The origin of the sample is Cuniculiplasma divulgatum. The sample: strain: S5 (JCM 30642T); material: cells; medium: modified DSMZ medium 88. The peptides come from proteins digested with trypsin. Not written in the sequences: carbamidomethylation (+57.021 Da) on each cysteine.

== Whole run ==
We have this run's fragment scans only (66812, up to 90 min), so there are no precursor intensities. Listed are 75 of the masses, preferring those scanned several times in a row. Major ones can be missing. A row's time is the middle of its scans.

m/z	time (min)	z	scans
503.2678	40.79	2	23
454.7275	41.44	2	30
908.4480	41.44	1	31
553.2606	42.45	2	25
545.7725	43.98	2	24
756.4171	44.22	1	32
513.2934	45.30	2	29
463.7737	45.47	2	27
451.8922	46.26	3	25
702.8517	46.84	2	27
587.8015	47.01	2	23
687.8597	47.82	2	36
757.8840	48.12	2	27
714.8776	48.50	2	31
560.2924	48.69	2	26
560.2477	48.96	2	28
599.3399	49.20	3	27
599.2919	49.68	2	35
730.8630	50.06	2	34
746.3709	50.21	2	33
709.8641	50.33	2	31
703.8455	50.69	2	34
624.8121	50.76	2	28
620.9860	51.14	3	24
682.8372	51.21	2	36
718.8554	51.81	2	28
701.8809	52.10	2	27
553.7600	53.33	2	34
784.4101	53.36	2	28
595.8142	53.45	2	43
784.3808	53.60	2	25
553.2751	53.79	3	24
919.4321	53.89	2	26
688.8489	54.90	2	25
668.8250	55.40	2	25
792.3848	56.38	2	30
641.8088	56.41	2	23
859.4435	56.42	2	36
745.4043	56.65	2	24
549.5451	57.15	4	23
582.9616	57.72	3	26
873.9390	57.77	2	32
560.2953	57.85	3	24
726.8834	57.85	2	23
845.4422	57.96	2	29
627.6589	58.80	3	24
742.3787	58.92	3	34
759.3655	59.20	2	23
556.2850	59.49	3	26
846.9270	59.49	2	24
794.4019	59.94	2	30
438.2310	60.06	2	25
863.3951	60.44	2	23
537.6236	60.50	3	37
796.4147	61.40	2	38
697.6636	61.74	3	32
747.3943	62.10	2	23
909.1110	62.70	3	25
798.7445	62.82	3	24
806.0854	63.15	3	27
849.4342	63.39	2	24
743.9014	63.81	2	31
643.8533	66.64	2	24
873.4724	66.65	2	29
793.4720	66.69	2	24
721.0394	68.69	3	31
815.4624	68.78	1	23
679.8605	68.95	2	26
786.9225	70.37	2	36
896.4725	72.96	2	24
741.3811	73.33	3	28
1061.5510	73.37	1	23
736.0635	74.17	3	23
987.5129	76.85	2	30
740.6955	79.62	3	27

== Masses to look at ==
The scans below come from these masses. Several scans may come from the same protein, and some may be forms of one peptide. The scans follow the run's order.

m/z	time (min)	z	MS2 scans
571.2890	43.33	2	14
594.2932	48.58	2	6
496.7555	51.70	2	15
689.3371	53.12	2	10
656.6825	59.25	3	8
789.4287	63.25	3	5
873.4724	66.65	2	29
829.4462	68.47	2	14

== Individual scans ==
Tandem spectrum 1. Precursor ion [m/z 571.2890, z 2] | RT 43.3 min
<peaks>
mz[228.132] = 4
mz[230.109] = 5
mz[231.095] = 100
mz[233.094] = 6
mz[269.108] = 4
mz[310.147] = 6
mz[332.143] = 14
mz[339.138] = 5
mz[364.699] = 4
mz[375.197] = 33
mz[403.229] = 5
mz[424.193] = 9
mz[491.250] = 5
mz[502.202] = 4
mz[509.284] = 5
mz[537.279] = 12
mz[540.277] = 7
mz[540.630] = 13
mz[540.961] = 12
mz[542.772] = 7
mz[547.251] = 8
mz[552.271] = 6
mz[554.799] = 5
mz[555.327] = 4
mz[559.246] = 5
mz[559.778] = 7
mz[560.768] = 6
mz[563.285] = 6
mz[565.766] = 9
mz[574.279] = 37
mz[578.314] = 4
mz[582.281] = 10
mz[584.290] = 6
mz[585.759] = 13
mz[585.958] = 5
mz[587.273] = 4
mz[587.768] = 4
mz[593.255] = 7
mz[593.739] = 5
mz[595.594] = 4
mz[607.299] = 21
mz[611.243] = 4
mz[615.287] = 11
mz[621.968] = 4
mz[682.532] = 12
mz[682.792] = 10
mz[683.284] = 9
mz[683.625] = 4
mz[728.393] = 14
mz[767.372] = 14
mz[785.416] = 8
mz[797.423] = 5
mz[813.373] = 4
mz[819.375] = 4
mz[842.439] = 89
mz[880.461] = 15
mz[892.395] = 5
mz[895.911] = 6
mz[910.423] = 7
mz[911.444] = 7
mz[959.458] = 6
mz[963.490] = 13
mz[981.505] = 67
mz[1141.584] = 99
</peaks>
Matched peaks: 364.699 -> y6(2+); 403.229 -> y3; 728.393 -> y6; 785.416 -> y7; 842.439 -> y8; 1141.584 -> p
Assignment: DAIGGPEVVER - good, 90%
Protein: Hydroxymethylglutaryl-CoA reductase (CPM_1100, A0A1R4A7H0)

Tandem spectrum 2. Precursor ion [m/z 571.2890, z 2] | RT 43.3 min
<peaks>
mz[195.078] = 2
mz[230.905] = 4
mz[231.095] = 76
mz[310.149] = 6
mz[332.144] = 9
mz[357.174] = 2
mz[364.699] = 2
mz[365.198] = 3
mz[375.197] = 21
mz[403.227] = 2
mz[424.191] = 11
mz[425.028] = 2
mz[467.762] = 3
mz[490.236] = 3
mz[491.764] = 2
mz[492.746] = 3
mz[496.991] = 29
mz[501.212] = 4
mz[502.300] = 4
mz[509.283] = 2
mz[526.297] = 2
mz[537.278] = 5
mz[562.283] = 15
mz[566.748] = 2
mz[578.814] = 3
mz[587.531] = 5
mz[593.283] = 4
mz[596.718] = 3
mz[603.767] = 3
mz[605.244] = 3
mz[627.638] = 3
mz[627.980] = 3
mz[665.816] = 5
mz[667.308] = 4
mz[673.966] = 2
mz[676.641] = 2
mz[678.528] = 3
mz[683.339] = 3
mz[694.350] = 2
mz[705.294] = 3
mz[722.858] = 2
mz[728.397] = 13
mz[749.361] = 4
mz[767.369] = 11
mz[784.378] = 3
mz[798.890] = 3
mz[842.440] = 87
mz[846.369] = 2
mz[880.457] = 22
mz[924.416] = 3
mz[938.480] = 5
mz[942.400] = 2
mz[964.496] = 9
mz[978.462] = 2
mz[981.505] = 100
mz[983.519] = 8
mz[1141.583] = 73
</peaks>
Same precursor as scan 1 and at about the same time. Recurring here: scan 1's y3, y6, y6(2+) and y8.
Matched peaks: 357.174 -> b4; 364.699 -> y6(2+); 403.227 -> y3; 502.300 -> y4; 562.283 -> p-18(2+); 728.397 -> y6; 842.440 -> y8; 938.480 -> y9-17; 1141.583 -> p
Assignment: DAIGGPEVVER - good, 90%
Protein: Hydroxymethylglutaryl-CoA reductase (CPM_1100, A0A1R4A7H0)

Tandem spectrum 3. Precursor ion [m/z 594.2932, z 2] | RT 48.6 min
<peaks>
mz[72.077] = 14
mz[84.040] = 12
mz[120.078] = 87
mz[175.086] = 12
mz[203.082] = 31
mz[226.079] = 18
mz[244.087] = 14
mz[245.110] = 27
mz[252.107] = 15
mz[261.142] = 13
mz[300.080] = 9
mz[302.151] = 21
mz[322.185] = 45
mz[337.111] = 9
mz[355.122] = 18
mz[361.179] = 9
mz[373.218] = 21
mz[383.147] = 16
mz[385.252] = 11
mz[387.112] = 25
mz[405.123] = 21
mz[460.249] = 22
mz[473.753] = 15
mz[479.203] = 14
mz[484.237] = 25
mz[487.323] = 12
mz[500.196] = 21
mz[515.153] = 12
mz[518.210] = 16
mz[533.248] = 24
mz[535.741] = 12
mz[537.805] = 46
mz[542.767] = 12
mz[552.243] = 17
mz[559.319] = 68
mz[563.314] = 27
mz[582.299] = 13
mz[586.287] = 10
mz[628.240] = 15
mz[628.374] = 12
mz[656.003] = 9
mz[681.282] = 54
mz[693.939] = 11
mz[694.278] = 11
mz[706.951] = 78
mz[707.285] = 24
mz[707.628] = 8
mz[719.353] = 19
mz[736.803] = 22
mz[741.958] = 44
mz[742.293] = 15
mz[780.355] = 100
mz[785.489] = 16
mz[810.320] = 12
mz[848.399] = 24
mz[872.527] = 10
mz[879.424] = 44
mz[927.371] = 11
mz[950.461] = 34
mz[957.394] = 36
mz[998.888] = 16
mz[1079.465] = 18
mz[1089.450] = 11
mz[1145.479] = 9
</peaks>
Matched peaks: 385.252 -> y3; 628.374 -> y6
Assignment: DDTDLSGVPIR - tentative, 60%
Protein: Cytochrome P450 (CPM_1849, A0A1R4A9I5), if the peptide is right

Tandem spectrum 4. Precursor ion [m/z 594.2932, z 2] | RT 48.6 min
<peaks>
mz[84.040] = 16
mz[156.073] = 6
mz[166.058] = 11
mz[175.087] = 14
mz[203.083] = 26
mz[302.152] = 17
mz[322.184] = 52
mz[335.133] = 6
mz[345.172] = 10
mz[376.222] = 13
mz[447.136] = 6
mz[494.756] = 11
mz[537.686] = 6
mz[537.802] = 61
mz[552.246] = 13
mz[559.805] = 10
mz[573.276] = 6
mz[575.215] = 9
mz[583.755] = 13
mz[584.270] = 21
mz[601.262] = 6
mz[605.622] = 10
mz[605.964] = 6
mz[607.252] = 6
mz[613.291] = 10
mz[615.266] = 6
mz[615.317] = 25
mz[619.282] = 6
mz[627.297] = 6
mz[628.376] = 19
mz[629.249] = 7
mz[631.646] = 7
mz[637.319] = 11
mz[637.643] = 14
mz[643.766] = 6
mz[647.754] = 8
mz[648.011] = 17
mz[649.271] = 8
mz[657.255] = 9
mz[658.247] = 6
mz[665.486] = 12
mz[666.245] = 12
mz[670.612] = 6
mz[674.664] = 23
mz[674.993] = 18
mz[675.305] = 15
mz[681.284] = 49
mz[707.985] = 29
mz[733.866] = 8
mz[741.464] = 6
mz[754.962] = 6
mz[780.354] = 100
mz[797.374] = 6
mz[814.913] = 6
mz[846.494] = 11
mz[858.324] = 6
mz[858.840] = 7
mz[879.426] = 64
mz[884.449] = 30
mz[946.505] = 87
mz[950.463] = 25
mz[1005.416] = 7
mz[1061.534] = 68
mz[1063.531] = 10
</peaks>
Matched peaks: 447.136 -> b4; 628.376 -> y6; 629.249 -> b6-18; 741.464 -> y7
Assignment: DDTDLSGVPIR - tentative, 60%
Protein: Cytochrome P450 (CPM_1849, A0A1R4A9I5), if the peptide is right

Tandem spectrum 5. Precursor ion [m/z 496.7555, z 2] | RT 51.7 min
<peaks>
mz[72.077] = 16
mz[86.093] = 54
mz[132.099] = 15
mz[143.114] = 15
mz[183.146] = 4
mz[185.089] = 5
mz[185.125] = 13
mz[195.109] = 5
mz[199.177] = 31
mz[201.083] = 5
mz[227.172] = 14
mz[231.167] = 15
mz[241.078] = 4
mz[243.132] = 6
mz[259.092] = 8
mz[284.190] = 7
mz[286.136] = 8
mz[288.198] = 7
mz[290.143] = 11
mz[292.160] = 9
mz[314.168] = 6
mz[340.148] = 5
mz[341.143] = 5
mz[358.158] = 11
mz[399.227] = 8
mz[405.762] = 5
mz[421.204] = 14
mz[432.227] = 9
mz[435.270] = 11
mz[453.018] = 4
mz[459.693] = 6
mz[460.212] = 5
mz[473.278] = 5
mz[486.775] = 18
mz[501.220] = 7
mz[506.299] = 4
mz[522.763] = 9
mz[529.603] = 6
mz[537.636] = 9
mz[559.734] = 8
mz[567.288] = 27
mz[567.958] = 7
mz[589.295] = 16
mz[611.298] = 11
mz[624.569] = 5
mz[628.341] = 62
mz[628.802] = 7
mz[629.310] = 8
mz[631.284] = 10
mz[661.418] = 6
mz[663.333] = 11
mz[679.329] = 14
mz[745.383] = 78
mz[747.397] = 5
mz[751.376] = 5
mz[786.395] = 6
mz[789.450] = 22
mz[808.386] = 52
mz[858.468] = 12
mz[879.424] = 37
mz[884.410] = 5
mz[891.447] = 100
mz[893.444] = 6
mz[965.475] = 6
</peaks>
Matched peaks: 86.093 -> imm(L/I); 185.125 -> b2; 314.168 -> b3; 435.270 -> y3; 679.329 -> y5; 808.386 -> y6; 879.424 -> y7
Assignment: LAEEDIFR - good, 90%
Protein: Hydroxymethylglutaryl-CoA reductase (CPM_1100, A0A1R4A7H0)

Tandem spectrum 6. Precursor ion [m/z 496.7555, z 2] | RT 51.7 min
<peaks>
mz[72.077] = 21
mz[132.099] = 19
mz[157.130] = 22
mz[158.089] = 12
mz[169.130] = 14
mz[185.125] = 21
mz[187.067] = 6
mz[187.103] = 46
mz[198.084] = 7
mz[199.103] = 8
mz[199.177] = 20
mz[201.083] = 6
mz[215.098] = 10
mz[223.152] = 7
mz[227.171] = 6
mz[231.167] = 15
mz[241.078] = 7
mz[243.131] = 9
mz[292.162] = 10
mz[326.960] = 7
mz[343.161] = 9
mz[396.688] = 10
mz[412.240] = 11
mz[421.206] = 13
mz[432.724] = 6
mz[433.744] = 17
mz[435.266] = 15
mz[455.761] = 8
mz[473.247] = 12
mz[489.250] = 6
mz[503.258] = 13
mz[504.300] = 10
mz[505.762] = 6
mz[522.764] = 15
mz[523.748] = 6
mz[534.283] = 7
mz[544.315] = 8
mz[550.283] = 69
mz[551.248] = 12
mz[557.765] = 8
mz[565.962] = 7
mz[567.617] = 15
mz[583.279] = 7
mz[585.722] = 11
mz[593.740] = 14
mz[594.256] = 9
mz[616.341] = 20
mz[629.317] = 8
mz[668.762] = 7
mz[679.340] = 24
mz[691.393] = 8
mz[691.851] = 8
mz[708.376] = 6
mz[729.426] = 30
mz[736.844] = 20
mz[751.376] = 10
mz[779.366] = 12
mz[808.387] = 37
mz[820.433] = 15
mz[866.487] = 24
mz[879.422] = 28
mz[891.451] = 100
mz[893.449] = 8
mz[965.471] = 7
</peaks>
The same precursor as scan 5 and at about the same time. Recurring here: that scan's b2, y3, y5, y6 and y7.
Matched peaks: 185.125 -> b2; 435.266 -> y3; 679.340 -> y5; 808.387 -> y6; 879.422 -> y7
Assignment: LAEEDIFR - good, 90%
Protein: Hydroxymethylglutaryl-CoA reductase (CPM_1100, A0A1R4A7H0)

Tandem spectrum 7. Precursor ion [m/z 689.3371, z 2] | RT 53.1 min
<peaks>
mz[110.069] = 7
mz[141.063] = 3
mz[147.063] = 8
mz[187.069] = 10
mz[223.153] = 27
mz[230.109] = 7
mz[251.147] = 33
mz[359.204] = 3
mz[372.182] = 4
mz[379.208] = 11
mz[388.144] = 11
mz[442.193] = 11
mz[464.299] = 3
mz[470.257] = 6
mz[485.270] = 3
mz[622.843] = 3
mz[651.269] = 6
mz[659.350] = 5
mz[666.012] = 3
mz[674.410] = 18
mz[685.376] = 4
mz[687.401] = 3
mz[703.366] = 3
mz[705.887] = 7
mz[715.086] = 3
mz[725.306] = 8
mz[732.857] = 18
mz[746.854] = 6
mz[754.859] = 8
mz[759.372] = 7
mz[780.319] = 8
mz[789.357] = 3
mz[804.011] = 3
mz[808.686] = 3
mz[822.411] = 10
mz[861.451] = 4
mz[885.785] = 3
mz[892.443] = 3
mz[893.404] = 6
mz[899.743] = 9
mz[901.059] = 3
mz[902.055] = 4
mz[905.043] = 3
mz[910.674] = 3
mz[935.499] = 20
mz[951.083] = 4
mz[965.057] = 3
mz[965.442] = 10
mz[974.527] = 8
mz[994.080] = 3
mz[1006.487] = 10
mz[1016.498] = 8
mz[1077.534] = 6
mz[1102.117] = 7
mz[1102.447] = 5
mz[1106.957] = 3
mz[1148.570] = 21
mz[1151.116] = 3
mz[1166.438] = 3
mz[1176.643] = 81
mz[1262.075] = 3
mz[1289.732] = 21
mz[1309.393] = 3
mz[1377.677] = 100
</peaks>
Matched peaks: 230.109 -> b2; 372.182 -> b4; 485.270 -> b5; 651.269 -> y5; 780.319 -> y6; 893.404 -> y7; 1006.487 -> y8; 1077.534 -> y9; 1148.570 -> y10
Assignment: TQAALLESMEER - good, 90%
Protein: MoxR-like ATPase (CSP5_1283, A0A1N5V8G3)

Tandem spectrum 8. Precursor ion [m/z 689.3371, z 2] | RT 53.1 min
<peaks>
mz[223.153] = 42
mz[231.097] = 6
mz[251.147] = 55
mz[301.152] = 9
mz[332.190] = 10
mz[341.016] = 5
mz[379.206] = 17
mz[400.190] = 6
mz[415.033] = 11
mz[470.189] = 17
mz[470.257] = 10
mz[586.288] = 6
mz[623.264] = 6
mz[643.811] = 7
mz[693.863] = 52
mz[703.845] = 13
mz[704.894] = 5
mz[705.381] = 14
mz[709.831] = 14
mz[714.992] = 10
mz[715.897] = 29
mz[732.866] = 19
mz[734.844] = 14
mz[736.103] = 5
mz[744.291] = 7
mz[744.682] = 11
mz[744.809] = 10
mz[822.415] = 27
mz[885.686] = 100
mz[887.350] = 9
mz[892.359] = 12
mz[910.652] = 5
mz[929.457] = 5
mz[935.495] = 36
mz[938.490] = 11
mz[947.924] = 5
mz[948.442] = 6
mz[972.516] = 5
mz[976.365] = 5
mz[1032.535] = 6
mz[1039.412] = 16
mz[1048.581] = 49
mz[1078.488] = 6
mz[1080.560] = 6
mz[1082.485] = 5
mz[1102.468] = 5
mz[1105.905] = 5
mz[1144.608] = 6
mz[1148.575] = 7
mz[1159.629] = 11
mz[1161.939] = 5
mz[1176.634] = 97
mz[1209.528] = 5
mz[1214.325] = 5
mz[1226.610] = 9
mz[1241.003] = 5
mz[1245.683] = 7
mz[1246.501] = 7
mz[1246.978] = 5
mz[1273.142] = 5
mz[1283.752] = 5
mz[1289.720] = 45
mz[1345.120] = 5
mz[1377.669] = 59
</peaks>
Matched peaks: 301.152 -> b3; 1148.575 -> y10; 1377.669 -> p
Assignment: TQAALLESMEER - tentative, 60%
Protein: MoxR-like ATPase (CSP5_1283, A0A1N5V8G3), if the peptide is right

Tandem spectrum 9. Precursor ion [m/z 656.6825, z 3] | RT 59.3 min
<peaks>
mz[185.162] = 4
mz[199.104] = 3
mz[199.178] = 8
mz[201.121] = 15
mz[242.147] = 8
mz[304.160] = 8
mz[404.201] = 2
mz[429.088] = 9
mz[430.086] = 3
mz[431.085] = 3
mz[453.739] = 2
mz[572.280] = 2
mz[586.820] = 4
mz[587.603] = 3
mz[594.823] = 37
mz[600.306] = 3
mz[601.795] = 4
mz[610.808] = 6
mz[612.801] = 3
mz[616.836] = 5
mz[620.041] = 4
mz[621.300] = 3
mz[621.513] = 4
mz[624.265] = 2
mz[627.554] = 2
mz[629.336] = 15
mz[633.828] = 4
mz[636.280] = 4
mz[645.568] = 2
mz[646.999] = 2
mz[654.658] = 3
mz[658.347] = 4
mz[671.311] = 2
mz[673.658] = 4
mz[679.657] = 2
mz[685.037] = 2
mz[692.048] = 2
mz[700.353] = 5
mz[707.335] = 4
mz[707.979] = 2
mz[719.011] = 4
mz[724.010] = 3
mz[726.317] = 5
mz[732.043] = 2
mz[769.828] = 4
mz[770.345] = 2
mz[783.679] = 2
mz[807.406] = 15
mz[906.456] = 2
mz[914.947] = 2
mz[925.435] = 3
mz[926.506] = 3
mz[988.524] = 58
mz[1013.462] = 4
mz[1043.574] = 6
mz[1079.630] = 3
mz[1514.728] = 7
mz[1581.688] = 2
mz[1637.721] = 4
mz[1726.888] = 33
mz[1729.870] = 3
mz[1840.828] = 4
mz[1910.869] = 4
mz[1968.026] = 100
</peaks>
Matched peaks: 242.147 -> b2; 304.160 -> y2; 700.353 -> y12(2+); 807.406 -> y14(2+); 1514.728 -> y13; 1726.888 -> y15; 1968.026 -> p
Assignment: IQIVDTPGLLDRPMDER - good, 90%
Protein: GTP-binding protein (CSP5_1090, A0A1N5UTP8)

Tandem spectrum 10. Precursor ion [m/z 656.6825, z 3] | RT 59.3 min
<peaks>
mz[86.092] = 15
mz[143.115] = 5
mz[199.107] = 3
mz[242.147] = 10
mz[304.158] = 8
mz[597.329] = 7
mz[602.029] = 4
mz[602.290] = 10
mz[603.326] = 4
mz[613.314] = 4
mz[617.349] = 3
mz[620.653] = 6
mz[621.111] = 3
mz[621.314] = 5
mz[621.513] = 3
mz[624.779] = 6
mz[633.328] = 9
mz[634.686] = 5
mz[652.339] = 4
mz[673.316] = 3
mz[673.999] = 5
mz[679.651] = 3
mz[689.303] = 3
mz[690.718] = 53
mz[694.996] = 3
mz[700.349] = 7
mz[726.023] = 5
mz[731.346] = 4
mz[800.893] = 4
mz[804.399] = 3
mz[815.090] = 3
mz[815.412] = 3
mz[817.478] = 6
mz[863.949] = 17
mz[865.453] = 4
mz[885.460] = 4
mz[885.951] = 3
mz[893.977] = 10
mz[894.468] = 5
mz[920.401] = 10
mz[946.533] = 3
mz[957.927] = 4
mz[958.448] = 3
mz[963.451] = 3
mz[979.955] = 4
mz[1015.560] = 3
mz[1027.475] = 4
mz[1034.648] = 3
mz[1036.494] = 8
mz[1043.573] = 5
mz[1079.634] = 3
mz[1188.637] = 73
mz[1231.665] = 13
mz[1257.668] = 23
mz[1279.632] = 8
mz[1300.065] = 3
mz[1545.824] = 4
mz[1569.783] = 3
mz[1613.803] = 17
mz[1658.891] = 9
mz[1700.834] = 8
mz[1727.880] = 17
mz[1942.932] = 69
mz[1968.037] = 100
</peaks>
Same precursor as scan 9 and at about the same time. Shared peaks include that scan's b2, y2 and y12(2+).
Matched peaks: 242.147 -> b2; 304.158 -> y2; 700.349 -> y12(2+); 863.949 -> y15(2+); 1613.803 -> y14
Assignment: IQIVDTPGLLDRPMDER - good, 90%
Protein: GTP-binding protein (CSP5_1090, A0A1N5UTP8)

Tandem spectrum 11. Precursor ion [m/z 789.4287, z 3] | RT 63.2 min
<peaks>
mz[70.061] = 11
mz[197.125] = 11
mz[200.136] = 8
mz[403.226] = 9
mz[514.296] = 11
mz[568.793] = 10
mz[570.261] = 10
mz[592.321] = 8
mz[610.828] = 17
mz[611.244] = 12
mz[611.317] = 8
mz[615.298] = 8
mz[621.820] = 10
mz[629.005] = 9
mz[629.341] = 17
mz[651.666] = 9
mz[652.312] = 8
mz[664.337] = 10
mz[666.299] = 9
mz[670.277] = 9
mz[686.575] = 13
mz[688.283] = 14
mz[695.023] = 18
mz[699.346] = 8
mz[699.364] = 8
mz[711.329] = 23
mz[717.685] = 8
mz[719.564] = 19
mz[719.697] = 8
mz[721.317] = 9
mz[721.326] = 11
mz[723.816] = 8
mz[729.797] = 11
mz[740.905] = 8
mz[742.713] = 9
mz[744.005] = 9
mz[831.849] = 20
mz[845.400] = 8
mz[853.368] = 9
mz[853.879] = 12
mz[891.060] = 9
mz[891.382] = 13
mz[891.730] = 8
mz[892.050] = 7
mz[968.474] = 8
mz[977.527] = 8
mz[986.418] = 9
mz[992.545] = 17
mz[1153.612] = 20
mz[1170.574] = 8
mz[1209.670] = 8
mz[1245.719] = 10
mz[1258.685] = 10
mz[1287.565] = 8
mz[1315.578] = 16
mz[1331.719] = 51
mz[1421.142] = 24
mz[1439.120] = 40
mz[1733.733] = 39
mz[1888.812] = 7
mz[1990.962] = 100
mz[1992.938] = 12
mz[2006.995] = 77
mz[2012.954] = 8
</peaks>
Matched peaks: 514.296 -> y5; 740.905 -> b13(2+)
Assignment: KLPEIDPEKPSFVIAGMPNVGK - tentative, 55% / SVYFPLPRPSLIEDYERKR at M+1 - speculative, 5%
Protein: GTP-binding protein (CSP5_1090, A0A1N5UTP8), if the peptide is right

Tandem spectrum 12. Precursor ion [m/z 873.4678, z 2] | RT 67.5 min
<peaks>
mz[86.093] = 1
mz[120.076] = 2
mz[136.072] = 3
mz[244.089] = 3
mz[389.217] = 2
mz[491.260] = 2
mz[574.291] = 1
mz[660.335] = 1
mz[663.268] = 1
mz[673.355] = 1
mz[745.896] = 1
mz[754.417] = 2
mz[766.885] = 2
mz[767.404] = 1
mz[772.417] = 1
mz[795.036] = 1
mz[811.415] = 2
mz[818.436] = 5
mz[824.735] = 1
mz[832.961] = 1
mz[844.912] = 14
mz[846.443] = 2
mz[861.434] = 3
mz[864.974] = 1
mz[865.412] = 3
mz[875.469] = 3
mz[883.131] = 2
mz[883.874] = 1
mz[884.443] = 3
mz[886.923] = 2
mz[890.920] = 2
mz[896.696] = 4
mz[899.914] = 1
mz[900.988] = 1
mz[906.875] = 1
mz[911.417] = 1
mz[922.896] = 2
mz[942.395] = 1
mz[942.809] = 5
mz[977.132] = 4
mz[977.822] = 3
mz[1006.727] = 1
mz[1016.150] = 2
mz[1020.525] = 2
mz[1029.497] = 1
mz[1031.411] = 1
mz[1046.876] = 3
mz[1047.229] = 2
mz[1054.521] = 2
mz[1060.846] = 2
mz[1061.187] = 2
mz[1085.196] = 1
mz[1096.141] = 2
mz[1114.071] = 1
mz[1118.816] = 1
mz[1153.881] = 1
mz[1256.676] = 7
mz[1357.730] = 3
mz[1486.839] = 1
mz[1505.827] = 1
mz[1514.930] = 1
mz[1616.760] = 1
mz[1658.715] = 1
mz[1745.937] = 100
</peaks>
Matched peaks: 389.217 -> b3; 818.436 -> y8; 864.974 -> p-17(2+); 1256.676 -> y12; 1357.730 -> y13; 1745.937 -> p
Assignment: IQFTPDLLPSDITGTK - tentative, 60%
Protein: MoxR-like ATPase (CSP5_1283, A0A1N5V8G3), if the peptide is right

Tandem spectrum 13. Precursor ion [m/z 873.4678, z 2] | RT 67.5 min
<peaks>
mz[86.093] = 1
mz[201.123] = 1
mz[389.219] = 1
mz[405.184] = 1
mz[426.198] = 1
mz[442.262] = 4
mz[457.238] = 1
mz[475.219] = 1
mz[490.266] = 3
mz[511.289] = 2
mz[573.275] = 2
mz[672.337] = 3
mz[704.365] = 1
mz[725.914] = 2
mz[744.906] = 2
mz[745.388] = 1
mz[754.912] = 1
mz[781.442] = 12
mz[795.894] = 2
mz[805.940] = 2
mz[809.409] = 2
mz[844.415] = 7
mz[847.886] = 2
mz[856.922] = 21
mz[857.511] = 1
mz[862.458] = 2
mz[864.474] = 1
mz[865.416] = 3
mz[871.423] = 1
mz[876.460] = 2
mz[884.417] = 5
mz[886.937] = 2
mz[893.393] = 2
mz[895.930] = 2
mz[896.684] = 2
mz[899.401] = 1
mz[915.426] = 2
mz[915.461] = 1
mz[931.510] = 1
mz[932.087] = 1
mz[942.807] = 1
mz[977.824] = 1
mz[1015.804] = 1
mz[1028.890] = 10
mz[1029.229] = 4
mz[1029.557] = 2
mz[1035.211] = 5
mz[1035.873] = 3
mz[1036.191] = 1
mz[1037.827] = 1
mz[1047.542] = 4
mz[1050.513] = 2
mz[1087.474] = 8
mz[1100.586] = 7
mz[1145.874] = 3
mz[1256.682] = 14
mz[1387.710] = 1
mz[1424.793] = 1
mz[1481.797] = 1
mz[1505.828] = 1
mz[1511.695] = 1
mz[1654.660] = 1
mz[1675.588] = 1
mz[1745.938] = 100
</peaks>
Matched peaks: 389.219 -> b3; 490.266 -> b4; 864.474 -> p-18(2+); 931.510 -> y9; 1256.682 -> y12; 1745.938 -> p
Assignment: IQFTPDLLPSDITGTK - tentative, 60%
Protein: MoxR-like ATPase (CSP5_1283, A0A1N5V8G3), if the peptide is right

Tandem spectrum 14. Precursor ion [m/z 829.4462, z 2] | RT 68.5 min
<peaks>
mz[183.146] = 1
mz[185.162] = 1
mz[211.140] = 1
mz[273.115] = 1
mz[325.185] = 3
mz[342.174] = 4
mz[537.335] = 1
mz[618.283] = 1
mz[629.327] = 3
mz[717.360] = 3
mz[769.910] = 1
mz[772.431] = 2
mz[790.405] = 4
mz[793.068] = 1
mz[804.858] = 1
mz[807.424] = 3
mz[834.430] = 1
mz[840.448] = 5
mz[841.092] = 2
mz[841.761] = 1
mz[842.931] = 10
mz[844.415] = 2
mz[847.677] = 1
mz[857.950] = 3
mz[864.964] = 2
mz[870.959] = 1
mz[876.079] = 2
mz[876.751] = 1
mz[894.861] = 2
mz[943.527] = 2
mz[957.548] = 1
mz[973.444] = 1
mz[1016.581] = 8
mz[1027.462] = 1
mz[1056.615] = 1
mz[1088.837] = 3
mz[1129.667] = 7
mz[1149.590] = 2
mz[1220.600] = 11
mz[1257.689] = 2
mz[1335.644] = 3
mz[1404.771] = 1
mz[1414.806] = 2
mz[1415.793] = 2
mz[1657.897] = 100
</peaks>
Matched peaks: 717.360 -> y6; 943.527 -> y8; 1056.615 -> y9; 1257.689 -> y11; 1404.771 -> y12; 1657.897 -> p
Assignment: GPVFSNLILADEINR - good, 90%
Protein: MoxR-like ATPase (CSP5_1283, A0A1N5V8G3)

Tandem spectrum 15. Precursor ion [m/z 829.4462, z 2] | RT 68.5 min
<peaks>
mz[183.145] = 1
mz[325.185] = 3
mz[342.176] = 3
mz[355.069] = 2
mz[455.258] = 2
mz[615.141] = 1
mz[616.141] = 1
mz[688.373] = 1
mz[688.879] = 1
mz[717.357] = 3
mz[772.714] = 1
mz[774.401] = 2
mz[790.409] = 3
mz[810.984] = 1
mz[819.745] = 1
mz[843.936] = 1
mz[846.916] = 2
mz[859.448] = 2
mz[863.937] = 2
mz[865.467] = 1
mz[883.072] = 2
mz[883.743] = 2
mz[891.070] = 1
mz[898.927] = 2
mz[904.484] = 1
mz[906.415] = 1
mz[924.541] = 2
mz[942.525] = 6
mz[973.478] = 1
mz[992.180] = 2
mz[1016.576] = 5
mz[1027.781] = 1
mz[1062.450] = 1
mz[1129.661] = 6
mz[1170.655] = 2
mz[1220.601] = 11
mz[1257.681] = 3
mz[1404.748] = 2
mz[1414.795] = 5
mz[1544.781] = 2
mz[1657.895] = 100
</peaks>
Same precursor as scan 14 and at about the same time. Shared peaks include that scan's y6, y11 and y12.
Matched peaks: 717.357 -> y6; 1170.655 -> y10; 1257.681 -> y11; 1404.748 -> y12; 1657.895 -> p
Assignment: GPVFSNLILADEINR - good, 90%
Protein: MoxR-like ATPase (CSP5_1283, A0A1N5V8G3)

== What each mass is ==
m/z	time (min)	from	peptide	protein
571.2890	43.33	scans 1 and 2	DAIGGPEVVER	Hydroxymethylglutaryl-CoA reductase (A0A1R4A7H0)
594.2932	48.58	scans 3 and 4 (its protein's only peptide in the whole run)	DDTDLSGVPIR (uncertain)	Cytochrome P450 (A0A1R4A9I5), if the peptide is right (rests on one peptide)
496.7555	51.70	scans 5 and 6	LAEEDIFR	Hydroxymethylglutaryl-CoA reductase (A0A1R4A7H0)
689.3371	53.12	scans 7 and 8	TQAALLESMEER	MoxR-like ATPase (A0A1N5V8G3)
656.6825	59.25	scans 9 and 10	IQIVDTPGLLDRPMDER	GTP-binding protein (A0A1N5UTP8)
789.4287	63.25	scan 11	KLPEIDPEKPSFVIAGMPNVGK (uncertain)	GTP-binding protein (A0A1N5UTP8), if the peptide is right
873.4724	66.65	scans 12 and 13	IQFTPDLLPSDITGTK (uncertain)	MoxR-like ATPase (A0A1N5V8G3), if the peptide is right
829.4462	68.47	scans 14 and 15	GPVFSNLILADEINR	MoxR-like ATPase (A0A1N5V8G3)

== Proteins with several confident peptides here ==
- Scans 1, 2, 5 and 6: 2 peptides of Hydroxymethylglutaryl-CoA reductase (CPM_1100, A0A1R4A7H0). These scans cover residues 231-241 and 248-255 of its 423 residues.
- Scans 7, 14 and 15: 2 peptides of MoxR-like ATPase (CSP5_1283, A0A1N5V8G3). These scans cover residues 105-119 and 124-135 of its 322 residues. Scans 8, 12 and 13 may belong here too.